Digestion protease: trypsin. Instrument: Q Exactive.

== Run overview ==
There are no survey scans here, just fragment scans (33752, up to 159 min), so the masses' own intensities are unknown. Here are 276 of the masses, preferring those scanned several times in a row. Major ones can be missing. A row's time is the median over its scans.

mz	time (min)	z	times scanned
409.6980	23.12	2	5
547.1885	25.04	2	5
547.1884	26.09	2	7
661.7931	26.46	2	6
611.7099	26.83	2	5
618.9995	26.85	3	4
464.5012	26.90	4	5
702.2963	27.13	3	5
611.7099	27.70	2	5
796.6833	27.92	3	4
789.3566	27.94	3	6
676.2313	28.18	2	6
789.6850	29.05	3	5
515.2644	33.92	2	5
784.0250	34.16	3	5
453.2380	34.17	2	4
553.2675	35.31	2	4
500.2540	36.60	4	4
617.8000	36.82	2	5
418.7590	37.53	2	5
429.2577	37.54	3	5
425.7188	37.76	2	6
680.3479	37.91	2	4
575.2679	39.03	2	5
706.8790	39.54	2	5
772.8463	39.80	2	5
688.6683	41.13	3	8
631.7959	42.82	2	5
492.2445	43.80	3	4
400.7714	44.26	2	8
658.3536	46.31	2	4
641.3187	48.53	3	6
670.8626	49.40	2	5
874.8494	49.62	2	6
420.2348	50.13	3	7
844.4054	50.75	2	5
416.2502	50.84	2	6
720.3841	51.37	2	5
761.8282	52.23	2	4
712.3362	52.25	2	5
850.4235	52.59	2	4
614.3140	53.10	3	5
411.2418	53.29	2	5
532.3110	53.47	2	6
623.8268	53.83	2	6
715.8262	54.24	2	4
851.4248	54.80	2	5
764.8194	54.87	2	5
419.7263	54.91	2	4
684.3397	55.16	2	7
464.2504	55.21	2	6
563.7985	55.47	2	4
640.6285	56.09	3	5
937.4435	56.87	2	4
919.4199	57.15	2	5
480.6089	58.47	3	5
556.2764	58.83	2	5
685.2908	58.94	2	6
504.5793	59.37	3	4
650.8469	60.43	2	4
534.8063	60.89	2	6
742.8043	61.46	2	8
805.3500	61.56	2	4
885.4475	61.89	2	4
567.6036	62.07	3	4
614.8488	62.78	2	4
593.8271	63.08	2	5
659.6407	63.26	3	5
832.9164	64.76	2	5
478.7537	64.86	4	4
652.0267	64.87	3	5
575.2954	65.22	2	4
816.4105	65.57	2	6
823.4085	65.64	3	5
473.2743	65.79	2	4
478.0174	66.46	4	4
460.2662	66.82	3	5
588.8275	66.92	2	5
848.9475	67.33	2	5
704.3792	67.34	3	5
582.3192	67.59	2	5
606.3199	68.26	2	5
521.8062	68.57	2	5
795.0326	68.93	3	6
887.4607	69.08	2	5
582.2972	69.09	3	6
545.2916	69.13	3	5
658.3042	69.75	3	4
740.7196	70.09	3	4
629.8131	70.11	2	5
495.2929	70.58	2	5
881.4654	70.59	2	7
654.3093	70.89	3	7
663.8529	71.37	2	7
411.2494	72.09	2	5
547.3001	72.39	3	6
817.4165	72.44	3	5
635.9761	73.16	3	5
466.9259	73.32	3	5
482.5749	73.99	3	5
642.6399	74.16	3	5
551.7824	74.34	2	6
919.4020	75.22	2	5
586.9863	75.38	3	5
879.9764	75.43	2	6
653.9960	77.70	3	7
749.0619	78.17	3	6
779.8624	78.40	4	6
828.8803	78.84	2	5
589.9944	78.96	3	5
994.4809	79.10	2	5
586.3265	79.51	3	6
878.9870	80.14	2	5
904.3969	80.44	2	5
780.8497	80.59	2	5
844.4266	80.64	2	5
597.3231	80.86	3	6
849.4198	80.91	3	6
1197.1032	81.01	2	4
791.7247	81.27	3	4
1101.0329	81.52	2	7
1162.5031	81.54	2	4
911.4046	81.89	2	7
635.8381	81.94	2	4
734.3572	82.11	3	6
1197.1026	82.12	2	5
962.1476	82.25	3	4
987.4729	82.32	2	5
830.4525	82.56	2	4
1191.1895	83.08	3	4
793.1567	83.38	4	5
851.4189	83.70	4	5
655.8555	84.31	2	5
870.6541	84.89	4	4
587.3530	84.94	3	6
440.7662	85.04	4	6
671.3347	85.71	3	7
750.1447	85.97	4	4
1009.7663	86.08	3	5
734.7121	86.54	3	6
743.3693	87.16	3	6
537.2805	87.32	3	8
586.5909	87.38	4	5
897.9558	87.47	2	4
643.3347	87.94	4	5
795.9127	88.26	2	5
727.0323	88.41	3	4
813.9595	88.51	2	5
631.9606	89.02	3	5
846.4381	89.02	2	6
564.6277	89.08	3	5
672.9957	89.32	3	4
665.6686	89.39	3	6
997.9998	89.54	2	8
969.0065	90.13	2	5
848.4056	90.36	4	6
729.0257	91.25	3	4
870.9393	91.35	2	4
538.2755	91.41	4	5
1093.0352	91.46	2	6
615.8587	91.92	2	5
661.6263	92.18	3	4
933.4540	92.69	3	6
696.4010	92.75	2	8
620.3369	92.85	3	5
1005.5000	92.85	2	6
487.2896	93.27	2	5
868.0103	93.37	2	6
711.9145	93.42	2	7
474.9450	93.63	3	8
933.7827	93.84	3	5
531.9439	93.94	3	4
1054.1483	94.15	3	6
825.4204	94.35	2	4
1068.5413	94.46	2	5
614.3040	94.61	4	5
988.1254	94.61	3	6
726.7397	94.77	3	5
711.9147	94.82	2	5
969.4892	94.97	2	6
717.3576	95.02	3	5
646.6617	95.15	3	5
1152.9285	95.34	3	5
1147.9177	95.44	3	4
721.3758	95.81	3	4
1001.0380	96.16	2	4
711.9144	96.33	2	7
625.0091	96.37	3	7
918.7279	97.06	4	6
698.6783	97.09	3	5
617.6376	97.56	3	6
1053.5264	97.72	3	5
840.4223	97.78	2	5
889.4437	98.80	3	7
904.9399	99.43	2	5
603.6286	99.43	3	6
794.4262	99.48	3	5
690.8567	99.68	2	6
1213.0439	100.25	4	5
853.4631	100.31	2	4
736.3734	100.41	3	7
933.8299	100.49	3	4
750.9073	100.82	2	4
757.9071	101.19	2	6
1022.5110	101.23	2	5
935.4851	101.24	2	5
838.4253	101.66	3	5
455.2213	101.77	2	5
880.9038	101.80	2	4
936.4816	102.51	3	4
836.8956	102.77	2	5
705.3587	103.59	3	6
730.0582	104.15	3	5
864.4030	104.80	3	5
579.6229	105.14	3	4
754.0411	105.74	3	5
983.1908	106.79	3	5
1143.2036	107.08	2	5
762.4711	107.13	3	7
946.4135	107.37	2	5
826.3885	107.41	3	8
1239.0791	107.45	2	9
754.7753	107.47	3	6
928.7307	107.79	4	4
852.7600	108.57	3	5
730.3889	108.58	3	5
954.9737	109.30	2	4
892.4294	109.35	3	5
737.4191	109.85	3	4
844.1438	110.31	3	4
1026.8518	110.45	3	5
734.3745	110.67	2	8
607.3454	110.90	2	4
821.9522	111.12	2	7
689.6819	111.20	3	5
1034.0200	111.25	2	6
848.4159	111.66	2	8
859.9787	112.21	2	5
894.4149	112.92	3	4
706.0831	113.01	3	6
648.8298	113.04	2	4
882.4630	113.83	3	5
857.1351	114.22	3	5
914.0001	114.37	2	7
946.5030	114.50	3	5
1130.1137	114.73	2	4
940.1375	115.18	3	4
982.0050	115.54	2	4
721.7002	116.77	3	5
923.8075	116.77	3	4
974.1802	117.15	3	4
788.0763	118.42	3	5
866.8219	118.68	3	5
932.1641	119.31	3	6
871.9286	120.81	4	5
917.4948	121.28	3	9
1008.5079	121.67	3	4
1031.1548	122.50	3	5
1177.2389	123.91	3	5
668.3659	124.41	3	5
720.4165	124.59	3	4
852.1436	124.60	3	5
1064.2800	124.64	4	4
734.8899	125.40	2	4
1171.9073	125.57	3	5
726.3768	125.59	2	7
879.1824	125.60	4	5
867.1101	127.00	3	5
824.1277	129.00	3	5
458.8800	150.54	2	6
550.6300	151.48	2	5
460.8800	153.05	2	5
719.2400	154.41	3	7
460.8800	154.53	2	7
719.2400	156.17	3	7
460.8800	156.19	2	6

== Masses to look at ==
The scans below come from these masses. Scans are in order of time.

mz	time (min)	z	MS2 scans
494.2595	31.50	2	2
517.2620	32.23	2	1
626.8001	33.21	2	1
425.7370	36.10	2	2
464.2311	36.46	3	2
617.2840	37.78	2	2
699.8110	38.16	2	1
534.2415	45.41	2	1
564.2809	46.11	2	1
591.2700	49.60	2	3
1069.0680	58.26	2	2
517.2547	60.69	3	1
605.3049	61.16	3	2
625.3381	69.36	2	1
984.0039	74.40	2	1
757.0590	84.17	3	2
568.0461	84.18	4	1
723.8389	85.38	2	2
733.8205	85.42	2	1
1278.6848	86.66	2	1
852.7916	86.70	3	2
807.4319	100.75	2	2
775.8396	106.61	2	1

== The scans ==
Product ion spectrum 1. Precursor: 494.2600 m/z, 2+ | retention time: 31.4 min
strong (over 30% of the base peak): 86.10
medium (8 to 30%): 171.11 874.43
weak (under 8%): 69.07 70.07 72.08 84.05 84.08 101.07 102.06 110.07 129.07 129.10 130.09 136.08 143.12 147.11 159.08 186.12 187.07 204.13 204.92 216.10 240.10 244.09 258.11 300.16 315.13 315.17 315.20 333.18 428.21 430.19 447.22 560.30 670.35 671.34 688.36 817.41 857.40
ID: IGEQLNEGK
Certainty: 99%
Marked peaks: 147.11 y1 | 204.13 y2 | 333.18 y3 | 447.22 y4 | 560.30 y5 | 688.36 y6 | 817.41 y7 | 874.43 y8 | 171.11 b2 | 300.16 b3 | 428.21 b4 | 129.10 y1-H2O | 130.09 y1-NH3 | 186.12 y2-H2O | 315.17 y3-H2O | 430.19 y4-NH3 | 670.35 y6-H2O | 671.34 y6-NH3 | 857.40 y8-NH3 | 143.12 a2 | 159.08 GE-CO internal | 187.07 GE internal | 216.10 NE-CO internal | 240.10 EQ-H2O internal | 244.09 NE internal | 258.11 EQ internal | 315.13 GEQ internal | 84.05 imm. E-H2O | 84.08 imm. K-NH3 | 86.10 imm. L/I | 101.07 imm. Q | 102.06 imm. E

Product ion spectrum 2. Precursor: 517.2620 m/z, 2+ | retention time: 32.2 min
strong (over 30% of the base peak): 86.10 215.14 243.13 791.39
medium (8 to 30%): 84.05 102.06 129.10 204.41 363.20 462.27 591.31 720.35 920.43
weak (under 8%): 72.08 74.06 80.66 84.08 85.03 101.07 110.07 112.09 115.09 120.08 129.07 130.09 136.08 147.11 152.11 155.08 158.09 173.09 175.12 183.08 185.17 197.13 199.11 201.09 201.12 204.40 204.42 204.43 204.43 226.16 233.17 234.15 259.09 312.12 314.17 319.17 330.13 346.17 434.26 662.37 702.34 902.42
ID: LEAEEVSTR
Certainty: 99%
Marked peaks: 175.12 y1 | 363.20 y3 | 462.27 y4 | 591.31 y5 | 720.35 y6 | 791.39 y7 | 920.43 y8 | 243.13 b2 | 314.17 b3 | 158.09 y1-NH3 | 346.17 y3-NH3 | 702.34 y6-H2O | 902.42 y8-H2O | 215.14 a2 | 173.09 EA-CO internal | 183.08 EA-H2O internal | 201.09 EA internal | 259.09 EE internal | 312.12 EAE-H2O internal | 330.13 EAE internal | 72.08 imm. V | 74.06 imm. T | 84.05 imm. E-H2O | 86.10 imm. L/I | 102.06 imm. E | 112.09 imm. R-NH3

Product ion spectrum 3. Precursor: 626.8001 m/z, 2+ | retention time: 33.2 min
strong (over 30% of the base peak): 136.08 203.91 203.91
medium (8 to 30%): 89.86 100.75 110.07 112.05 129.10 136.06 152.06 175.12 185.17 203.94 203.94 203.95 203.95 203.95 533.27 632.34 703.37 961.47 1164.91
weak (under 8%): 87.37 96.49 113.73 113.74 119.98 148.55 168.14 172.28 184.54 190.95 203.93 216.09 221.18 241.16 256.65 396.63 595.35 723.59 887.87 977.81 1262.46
ID: GAYNGSAVTGAER
Certainty: 90%
Marked peaks: 175.12 y1 | 533.27 y5 | 632.34 y6 | 703.37 y7 | 961.47 y10 | 136.08 imm. Y

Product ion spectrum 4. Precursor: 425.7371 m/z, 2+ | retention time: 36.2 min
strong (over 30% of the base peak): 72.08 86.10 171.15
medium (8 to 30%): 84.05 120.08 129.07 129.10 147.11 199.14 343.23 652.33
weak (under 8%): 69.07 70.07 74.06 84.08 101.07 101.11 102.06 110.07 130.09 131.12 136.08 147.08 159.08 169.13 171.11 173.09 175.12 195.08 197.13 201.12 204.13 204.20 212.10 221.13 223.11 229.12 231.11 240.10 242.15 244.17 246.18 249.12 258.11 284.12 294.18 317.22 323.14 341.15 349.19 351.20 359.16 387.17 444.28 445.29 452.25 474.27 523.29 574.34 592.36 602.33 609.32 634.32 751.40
ID: VVEATGFK
Certainty: 99%
Marked peaks: 147.11 y1 | 294.18 y2 | 351.20 y3 | 452.25 y4 | 523.29 y5 | 652.33 y6 | 751.40 y7 | 199.14 b2 | 129.10 y1-H2O | 130.09 y1-NH3 | 634.32 y6-H2O | 171.15 a2 | 159.08 TG internal | 173.09 AT internal | 201.12 VE-CO internal | 229.12 VE internal | 359.16 EATG internal | 72.08 imm. V | 74.06 imm. T | 84.05 imm. E-H2O | 84.08 imm. K-NH3 | 101.11 imm. K | 102.06 imm. E | 120.08 imm. F

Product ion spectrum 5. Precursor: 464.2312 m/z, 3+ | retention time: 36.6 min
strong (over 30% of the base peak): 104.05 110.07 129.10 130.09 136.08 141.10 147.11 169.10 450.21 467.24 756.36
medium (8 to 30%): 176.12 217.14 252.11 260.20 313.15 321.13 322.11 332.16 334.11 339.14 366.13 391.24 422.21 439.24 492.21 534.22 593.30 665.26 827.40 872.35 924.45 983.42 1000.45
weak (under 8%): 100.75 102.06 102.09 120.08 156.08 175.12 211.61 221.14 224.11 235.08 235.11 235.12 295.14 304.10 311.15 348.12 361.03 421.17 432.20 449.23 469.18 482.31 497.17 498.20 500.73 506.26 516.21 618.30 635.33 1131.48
ID: KSNHPAYSDMIK
Certainty: 99%
Marked peaks: 147.11 y1 | 260.20 y2 | 391.24 y3 | 506.26 y4 | 593.30 y5 | 756.36 y6 | 827.40 y7 | 924.45 y8 | 467.24 b4 | 635.33 b6 | 1000.45 b9 | 500.73 b9++ | 1131.48 b10 | 129.10 y1-H2O | 130.09 y1-NH3 | 313.15 b3-NH3 | 449.23 b4-H2O | 450.21 b4-NH3 | 618.30 b6-NH3 | 983.42 b9-NH3 | 492.21 b9-NH3++ | 439.24 a4 | 141.10 PA-CO internal | 169.10 PA internal | 224.11 NH-CO internal | 235.11 AY internal | 235.12 HP internal | 252.11 NH internal | 321.13 SNH-H2O internal | 332.16 PAY internal | 334.11 SDM internal | 339.14 SNH internal | 348.12 YSD-H2O internal | 366.13 YSD internal | 497.17 YSDM internal | 534.22 PAYSD internal | 665.26 PAYSDM internal | 104.05 imm. M | 110.07 imm. H | 136.08 imm. Y

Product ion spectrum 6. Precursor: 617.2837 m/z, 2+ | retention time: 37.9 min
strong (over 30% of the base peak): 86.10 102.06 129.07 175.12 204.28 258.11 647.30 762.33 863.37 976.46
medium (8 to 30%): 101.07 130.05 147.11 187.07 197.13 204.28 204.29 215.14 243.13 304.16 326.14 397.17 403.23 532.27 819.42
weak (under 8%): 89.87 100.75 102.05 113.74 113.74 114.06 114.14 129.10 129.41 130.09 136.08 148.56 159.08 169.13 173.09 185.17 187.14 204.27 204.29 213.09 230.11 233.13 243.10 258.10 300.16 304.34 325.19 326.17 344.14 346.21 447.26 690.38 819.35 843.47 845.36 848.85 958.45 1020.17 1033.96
ID: no confident match

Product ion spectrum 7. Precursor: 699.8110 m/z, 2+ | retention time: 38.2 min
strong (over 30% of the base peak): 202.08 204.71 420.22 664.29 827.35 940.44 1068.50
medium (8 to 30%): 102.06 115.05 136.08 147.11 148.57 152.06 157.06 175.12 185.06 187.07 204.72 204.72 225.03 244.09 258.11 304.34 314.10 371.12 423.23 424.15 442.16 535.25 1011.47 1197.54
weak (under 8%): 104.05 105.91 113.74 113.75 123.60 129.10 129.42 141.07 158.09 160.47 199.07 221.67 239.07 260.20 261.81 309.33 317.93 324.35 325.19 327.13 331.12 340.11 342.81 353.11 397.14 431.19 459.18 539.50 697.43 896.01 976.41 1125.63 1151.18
ID: SNEGALYEDGTSR
Certainty: 99%
Marked peaks: 175.12 y1 | 420.22 y4 | 535.25 y5 | 664.29 y6 | 827.35 y7 | 940.44 y8 | 1011.47 y9 | 1068.50 y10 | 1197.54 y11 | 202.08 b2 | 331.12 b3 | 459.18 b5 | 158.09 y1-NH3 | 185.06 b2-NH3 | 314.10 b3-NH3 | 371.12 b4-NH3 | 442.16 b5-NH3 | 431.19 a5 | 187.07 EG internal | 244.09 NE internal | 258.11 EGA internal | 102.06 imm. E | 136.08 imm. Y

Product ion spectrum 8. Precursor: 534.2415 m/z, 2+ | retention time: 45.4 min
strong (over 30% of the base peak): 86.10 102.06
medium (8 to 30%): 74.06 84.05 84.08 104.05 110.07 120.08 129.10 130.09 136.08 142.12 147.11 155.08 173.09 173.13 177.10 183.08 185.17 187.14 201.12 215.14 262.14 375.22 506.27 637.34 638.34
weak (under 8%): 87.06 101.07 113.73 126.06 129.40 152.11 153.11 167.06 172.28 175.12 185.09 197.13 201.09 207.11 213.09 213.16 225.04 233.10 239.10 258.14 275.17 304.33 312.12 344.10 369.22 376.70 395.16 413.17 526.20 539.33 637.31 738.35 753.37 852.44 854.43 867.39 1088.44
ID: EAETMMLDK
Certainty: 99%
Marked peaks: 147.11 y1 | 262.14 y2 | 375.22 y3 | 506.27 y4 | 637.31 y5 | 738.35 y6 | 867.39 y7 | 201.09 b2 | 129.10 y1-H2O | 130.09 y1-NH3 | 183.08 b2-H2O | 312.12 b3-H2O | 413.17 b4-H2O | 102.06 a1 | 173.09 a2 | 233.10 TM internal | 74.06 imm. T | 84.05 imm. E-H2O | 84.08 imm. K-NH3 | 86.10 imm. L/I | 104.05 imm. M

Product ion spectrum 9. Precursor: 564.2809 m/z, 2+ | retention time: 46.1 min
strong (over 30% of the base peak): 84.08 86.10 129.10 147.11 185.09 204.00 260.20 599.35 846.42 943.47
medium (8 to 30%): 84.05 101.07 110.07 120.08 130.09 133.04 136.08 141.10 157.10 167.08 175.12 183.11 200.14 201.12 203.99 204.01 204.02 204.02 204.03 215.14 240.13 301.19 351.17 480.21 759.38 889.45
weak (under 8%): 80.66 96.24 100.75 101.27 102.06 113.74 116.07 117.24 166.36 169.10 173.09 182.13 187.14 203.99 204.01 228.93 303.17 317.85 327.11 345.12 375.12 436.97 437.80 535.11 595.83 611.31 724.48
ID: [+42.0106]-AAPSC[+57.0215]PEVVR
Certainty: 99%
Marked peaks: 175.12 y1 | 599.35 y5 | 759.38 y6 | 846.42 y7 | 943.47 y8 | 185.09 b2 | 167.08 b2-H2O | 351.17 b4-H2O | 157.10 a2 | 327.11 PSC[+57.0215]-H2O internal | 345.12 PSC[+57.0215] internal | 84.05 imm. E-H2O | 102.06 imm. E | 133.04 imm. C(cam)

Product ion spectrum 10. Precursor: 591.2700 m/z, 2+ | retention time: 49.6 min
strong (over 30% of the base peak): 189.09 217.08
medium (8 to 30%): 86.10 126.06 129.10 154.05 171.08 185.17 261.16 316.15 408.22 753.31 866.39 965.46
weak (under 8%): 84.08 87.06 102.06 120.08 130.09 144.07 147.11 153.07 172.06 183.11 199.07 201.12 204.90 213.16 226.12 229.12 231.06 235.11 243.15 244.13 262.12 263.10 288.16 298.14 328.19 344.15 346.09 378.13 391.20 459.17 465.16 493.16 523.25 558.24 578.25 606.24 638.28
ID: unassigned

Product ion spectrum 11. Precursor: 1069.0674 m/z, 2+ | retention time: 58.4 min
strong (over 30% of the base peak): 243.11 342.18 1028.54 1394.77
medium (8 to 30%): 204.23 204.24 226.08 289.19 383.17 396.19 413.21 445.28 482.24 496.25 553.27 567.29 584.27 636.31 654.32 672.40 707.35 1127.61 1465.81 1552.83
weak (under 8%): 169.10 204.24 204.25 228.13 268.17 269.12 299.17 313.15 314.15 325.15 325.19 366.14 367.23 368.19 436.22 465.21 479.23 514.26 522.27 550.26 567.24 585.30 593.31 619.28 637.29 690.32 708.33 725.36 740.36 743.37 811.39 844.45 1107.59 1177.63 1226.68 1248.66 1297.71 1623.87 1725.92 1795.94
ID: unknown

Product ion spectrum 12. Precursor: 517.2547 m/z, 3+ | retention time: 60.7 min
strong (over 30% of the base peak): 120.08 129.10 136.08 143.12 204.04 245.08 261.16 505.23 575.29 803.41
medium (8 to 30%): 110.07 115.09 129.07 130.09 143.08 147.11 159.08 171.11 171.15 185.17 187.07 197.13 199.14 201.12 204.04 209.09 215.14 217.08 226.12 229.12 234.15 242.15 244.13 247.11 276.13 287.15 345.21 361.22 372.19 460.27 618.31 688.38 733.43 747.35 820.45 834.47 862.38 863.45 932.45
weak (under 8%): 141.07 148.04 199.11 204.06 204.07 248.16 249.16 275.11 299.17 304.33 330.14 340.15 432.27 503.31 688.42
ID: FRGVDIDELDENK
Certainty: 99%
Marked peaks: 147.11 y1 | 261.16 y2 | 505.23 y4 | 618.31 y5 | 747.35 y6 | 862.38 y7 | 460.27 b4 | 575.29 b5 | 688.38 b6 | 803.41 b7 | 932.45 b8 | 129.10 y1-H2O | 130.09 y1-NH3 | 244.13 y2-NH3 | 372.19 y3-H2O | 287.15 b2-NH3 | 432.27 a4 | 120.08 imm. F

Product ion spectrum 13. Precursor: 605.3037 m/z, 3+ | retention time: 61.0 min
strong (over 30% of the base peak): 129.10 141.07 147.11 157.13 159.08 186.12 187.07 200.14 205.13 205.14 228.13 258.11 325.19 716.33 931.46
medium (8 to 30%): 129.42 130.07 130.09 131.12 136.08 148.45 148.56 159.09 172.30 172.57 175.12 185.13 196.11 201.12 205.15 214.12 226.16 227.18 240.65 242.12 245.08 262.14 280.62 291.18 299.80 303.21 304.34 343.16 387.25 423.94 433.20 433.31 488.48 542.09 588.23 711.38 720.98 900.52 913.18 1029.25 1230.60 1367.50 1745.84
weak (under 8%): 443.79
ID: ADAINVEGLSKPPEMDK
Certainty: 99%
Marked peaks: 147.11 y1 | 262.14 y2 | 716.33 y6 | 931.46 y8 | 1230.60 y11 | 187.07 b2 | 258.11 b3 | 129.10 y1-H2O | 130.09 y1-NH3 | 159.08 a2 | 343.16 NVE internal

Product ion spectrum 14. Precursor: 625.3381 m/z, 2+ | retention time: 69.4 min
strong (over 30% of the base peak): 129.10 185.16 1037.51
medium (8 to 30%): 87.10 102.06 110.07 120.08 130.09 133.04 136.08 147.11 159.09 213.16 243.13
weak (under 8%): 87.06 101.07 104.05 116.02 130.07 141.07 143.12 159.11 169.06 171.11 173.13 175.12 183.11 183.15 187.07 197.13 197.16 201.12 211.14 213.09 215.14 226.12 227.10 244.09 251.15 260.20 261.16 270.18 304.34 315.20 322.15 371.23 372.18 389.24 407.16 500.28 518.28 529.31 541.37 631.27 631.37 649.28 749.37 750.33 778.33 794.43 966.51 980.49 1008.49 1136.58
ID: IVGGEYLEEIK
Certainty: 99%
Marked peaks: 147.11 y1 | 260.20 y2 | 389.24 y3 | 518.28 y4 | 631.37 y5 | 794.43 y6 | 980.49 y8 | 1037.51 y9 | 1136.58 y10 | 213.16 b2 | 270.18 b3 | 129.10 y1-H2O | 130.09 y1-NH3 | 371.23 y3-H2O | 185.16 a2 | 169.06 GE-H2O internal | 187.07 GE internal | 215.14 LE-CO internal | 243.13 LE internal | 244.09 GGE internal | 372.18 LEE internal | 407.16 GGEY internal | 102.06 imm. E | 136.08 imm. Y

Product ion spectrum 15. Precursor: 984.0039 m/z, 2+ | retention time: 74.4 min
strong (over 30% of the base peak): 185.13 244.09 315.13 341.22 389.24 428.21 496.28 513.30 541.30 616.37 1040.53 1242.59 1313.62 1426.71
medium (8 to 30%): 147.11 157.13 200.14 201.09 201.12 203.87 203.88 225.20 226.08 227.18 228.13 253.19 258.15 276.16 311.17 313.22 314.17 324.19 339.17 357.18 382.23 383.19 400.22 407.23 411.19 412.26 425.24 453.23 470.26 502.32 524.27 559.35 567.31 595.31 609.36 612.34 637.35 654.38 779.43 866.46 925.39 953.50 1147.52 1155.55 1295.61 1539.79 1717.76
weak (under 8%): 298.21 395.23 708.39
ID: LAENLLASDSSSYGGIIEK
Certainty: 99%
Marked peaks: 147.11 y1 | 276.16 y2 | 389.24 y3 | 502.32 y4 | 559.35 y5 | 616.37 y6 | 779.43 y7 | 866.46 y8 | 953.50 y9 | 1040.53 y10 | 1155.55 y11 | 1242.59 y12 | 1313.62 y13 | 1426.71 y14 | 1539.79 y15 | 185.13 b2 | 314.17 b3 | 428.21 b4 | 541.30 b5 | 654.38 b6 | 258.15 y2-H2O | 1295.61 y13-H2O | 411.19 b4-NH3 | 524.27 b5-NH3 | 637.35 b6-NH3 | 708.39 b7-NH3 | 157.13 a2 | 400.22 a4 | 513.30 a5 | 200.14 NL-CO internal | 201.09 AE internal | 226.08 EN-H2O internal | 227.18 LL internal | 228.13 NL internal | 244.09 EN internal | 298.21 LLA internal | 315.13 AEN internal | 339.17 ENL-H2O internal | 341.22 NLL internal | 357.18 ENL internal | 412.26 NLLA internal | 470.26 ENLL internal

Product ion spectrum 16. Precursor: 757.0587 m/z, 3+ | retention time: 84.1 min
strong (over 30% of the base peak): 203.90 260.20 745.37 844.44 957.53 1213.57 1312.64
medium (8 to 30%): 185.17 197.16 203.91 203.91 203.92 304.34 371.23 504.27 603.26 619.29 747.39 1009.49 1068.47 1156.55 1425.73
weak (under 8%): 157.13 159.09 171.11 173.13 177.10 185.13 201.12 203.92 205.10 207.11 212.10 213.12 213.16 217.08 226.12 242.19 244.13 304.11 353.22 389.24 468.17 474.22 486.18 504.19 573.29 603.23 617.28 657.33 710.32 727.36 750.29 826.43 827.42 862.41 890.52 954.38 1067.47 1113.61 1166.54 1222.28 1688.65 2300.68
ID: KLESDTAVIVGFFDKDDEIK
Certainty: 99%
Marked peaks: 260.20 y2 | 389.24 y3 | 504.27 y4 | 619.29 y5 | 747.39 y6 | 862.41 y7 | 1009.49 y8 | 1156.55 y9 | 1213.57 y10 | 1312.64 y11 | 1425.73 y12 | 242.19 b2 | 371.23 b3 | 573.29 b5 | 745.37 b7 | 844.44 b8 | 957.53 b9 | 1113.61 b11 | 353.22 b3-H2O | 727.36 b7-H2O | 826.43 b8-H2O | 827.42 b8-NH3 | 171.11 AV internal | 177.10 GF-CO internal | 185.17 VI-CO internal | 205.10 GF internal | 213.16 VI internal | 217.08 ES internal | 244.13 DK internal | 304.11 SDT internal

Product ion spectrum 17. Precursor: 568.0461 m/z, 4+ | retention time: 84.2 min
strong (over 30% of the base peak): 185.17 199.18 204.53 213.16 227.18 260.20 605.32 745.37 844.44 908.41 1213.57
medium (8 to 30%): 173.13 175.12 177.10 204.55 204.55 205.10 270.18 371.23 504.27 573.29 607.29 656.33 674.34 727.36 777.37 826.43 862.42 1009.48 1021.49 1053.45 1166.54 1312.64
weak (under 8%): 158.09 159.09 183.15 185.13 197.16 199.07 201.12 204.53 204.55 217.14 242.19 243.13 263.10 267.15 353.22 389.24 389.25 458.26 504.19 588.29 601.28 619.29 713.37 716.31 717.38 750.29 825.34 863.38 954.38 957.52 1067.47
Same neutral mass as scan 16, at another charge and at about the same time. Recurring here: that scan's y2, y3, y4, y5, y7, y8, y10 and y11.
ID: KLESDTAVIVGFFDKDDEIK
Certainty: 99%
Marked peaks: 260.20 y2 | 389.24 y3 | 504.27 y4 | 619.29 y5 | 862.42 y7 | 1009.48 y8 | 1213.57 y10 | 607.29 y10++ | 1312.64 y11 | 713.37 y12++ | 242.19 b2 | 371.23 b3 | 458.26 b4 | 573.29 b5 | 674.34 b6 | 745.37 b7 | 844.44 b8 | 957.52 b9 | 601.28 y5-H2O | 353.22 b3-H2O | 656.33 b6-H2O | 727.36 b7-H2O | 826.43 b8-H2O | 717.38 a7 | 270.18 IVG internal

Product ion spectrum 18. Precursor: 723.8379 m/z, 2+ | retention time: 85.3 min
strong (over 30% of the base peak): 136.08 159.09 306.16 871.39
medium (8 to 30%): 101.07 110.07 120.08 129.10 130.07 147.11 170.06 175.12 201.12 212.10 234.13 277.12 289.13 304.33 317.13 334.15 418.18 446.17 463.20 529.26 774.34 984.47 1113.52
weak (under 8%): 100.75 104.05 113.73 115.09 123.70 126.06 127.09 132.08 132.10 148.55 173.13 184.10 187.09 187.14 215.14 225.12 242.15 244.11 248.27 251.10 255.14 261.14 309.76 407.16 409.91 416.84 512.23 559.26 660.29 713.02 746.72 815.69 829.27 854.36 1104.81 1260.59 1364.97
ID: WFELPNMPC[+57.0215]PR
Certainty: 99%
Marked peaks: 175.12 y1 | 529.26 y4 | 660.29 y5 | 774.34 y6 | 871.39 y7 | 984.47 y8 | 1113.52 y9 | 1260.59 y10 | 334.15 b2 | 463.20 b3 | 255.14 y2-NH3 | 512.23 y4-NH3 | 854.36 y7-NH3 | 306.16 a2 | 212.10 PN internal | 277.12 FE internal | 104.05 imm. M | 120.08 imm. F | 159.09 imm. W

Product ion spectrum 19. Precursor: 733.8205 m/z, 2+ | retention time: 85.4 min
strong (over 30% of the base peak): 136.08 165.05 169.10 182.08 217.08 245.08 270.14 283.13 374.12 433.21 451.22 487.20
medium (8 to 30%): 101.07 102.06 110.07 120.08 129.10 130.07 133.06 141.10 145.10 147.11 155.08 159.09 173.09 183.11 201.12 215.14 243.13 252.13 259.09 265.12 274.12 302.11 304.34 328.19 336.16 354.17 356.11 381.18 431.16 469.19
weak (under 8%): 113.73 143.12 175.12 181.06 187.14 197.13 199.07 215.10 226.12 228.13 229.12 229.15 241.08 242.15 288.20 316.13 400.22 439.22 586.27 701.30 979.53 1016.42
ID: DEELVDWEPATY
Certainty: 99%
Marked peaks: 182.08 y1 | 283.13 y2 | 354.17 y3 | 451.22 y4 | 245.08 b2 | 374.12 b3 | 487.20 b4 | 586.27 b5 | 701.30 b6 | 1016.42 b8 | 265.12 y2-H2O | 336.16 y3-H2O | 433.21 y4-H2O | 356.11 b3-H2O | 469.19 b4-H2O | 217.08 a2 | 141.10 PA-CO internal | 145.10 AT-CO internal | 155.08 AT-H2O internal | 169.10 PA internal | 173.09 AT internal | 215.10 VD internal | 215.14 EL-CO internal | 241.08 EE-H2O internal | 243.13 EL internal | 252.13 PAT-H2O internal | 259.09 EE internal | 270.14 PAT internal | 274.12 DW-CO internal | 302.11 DW internal | 316.13 WE internal | 328.19 LVD internal | 431.16 DWE internal | 102.06 imm. E | 136.08 imm. Y | 159.09 imm. W

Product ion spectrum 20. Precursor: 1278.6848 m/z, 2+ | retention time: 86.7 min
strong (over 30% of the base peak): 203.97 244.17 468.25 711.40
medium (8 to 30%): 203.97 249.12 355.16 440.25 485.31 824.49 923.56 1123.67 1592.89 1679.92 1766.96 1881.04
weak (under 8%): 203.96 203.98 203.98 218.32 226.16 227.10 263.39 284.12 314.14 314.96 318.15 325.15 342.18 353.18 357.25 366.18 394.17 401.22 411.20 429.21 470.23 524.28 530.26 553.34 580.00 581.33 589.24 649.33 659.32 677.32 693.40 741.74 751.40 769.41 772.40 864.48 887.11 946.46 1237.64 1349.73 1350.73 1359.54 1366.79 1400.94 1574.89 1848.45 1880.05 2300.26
ID: FTSQGGVLSSPESGVSIVIPEGAIPK
Certainty: 99%
Marked peaks: 244.17 y2 | 357.25 y3 | 485.31 y5 | 711.40 y7 | 824.49 y8 | 923.56 y9 | 1123.67 y11 | 1366.79 y14 | 1592.89 y16 | 1679.92 y17 | 1766.96 y18 | 1880.05 y19 | 249.12 b2 | 677.32 b7 | 226.16 y2-H2O | 693.40 y7-H2O | 1574.89 y16-H2O | 318.15 b3-H2O | 659.32 b7-H2O | 772.40 b8-H2O | 946.46 b10-H2O | 649.33 a7 | 227.10 PE internal | 284.12 PEG internal | 314.14 SPE internal | 342.18 QGGV internal | 355.16 PEGA internal | 468.25 PEGAI internal | 470.23 PESGV internal

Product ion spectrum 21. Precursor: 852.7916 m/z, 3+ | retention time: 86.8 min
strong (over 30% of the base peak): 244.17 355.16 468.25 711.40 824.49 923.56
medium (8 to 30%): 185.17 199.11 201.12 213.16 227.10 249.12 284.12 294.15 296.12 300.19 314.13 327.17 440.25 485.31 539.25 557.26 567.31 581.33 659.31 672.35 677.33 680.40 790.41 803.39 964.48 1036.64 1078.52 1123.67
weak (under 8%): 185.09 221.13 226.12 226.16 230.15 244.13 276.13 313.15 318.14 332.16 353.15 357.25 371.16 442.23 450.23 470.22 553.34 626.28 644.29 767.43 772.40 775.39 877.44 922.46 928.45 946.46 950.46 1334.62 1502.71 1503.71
Same neutral mass as scan 20, at another charge and at about the same time. Recurring here: scan 20's b7, y2, y3, y5, y7, y8, y9 and y11.
ID: FTSQGGVLSSPESGVSIVIPEGAIPK
Certainty: 99%
Marked peaks: 244.17 y2 | 357.25 y3 | 485.31 y5 | 711.40 y7 | 824.49 y8 | 923.56 y9 | 1036.64 y10 | 1123.67 y11 | 249.12 b2 | 677.33 b7 | 790.41 b8 | 877.44 b9 | 964.48 b10 | 1334.62 b14 | 226.16 y2-H2O | 553.34 y11-H2O++ | 318.14 b3-H2O | 659.31 b7-H2O | 772.40 b8-H2O | 946.46 b10-H2O | 1502.71 b16-H2O | 1503.71 b16-NH3 | 221.13 a2 | 185.09 SP internal | 185.17 VL-CO internal | 199.11 PE-CO internal | 201.12 LS internal | 213.16 VL internal | 226.12 SGV-H2O internal | 227.10 PE internal | 244.13 SGV internal | 284.12 PEG internal | 296.12 SPE-H2O internal | 300.19 VLS internal | 314.13 SPE internal | 355.16 PEGA internal | 371.16 PESG internal | 468.25 PEGAI internal | 470.22 PESGV internal | 557.26 PESGVS internal

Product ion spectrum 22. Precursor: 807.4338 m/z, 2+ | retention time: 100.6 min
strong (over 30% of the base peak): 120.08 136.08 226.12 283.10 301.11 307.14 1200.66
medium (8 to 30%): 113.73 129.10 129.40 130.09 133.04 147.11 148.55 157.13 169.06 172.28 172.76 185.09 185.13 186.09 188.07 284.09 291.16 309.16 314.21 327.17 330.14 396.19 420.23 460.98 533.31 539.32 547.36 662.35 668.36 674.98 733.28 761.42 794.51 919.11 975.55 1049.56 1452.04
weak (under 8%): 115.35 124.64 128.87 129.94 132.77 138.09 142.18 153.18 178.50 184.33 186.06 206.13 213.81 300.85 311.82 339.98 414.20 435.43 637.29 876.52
ID: QGDLPQTLVELLC[+57.0215]K
Certainty: 99%
Marked peaks: 147.11 y1 | 307.14 y2 | 420.23 y3 | 533.31 y4 | 662.35 y5 | 761.42 y6 | 975.55 y8 | 1200.66 y10 | 186.09 b2 | 301.11 b3 | 414.20 b4 | 129.10 y1-H2O | 130.09 y1-NH3 | 169.06 b2-NH3 | 283.10 b3-H2O | 284.09 b3-NH3 | 396.19 b4-H2O | 226.12 PQ internal | 309.16 PQT-H2O internal | 314.21 TLV internal | 327.17 PQT internal | 539.32 PQTLV internal | 668.36 PQTLVE internal | 133.04 imm. C(cam)

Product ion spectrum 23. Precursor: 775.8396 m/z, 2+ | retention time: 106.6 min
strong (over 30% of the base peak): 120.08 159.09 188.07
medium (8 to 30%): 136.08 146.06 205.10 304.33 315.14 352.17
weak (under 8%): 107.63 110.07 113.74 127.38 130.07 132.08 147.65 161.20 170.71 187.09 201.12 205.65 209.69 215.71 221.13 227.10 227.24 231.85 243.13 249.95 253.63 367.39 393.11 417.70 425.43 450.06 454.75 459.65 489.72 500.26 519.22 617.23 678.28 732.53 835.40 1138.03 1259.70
ID: AGWFSGGTGGGYTFW
Certainty: 60%
Marked peaks: 205.10 y1 | 352.17 y2 | 315.14 b3 | 187.09 y1-H2O | 120.08 imm. F | 136.08 imm. Y | 159.09 imm. W

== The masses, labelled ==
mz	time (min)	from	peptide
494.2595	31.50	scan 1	IGEQLNEGK
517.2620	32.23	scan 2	LEAEEVSTR
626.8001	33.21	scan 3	GAYNGSAVTGAER
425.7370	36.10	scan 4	VVEATGFK
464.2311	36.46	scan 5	KSNHPAYSDMIK
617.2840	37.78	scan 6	unknown
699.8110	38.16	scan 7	SNEGALYEDGTSR
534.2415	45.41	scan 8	EAETMMLDK
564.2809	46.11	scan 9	[+42.0106]-AAPSC[+57.0215]PEVVR
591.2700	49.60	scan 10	unknown
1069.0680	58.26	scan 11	unknown
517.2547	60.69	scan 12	FRGVDIDELDENK
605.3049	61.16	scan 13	ADAINVEGLSKPPEMDK
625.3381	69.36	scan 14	IVGGEYLEEIK
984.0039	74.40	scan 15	LAENLLASDSSSYGGIIEK
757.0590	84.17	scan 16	KLESDTAVIVGFFDKDDEIK
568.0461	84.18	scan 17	KLESDTAVIVGFFDKDDEIK
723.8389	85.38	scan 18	WFELPNMPC[+57.0215]PR
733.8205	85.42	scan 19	DEELVDWEPATY
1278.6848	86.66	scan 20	FTSQGGVLSSPESGVSIVIPEGAIPK
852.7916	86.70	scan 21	FTSQGGVLSSPESGVSIVIPEGAIPK
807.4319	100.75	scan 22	QGDLPQTLVELLC[+57.0215]K
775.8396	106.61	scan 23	AGWFSGGTGGGYTFW (uncertain)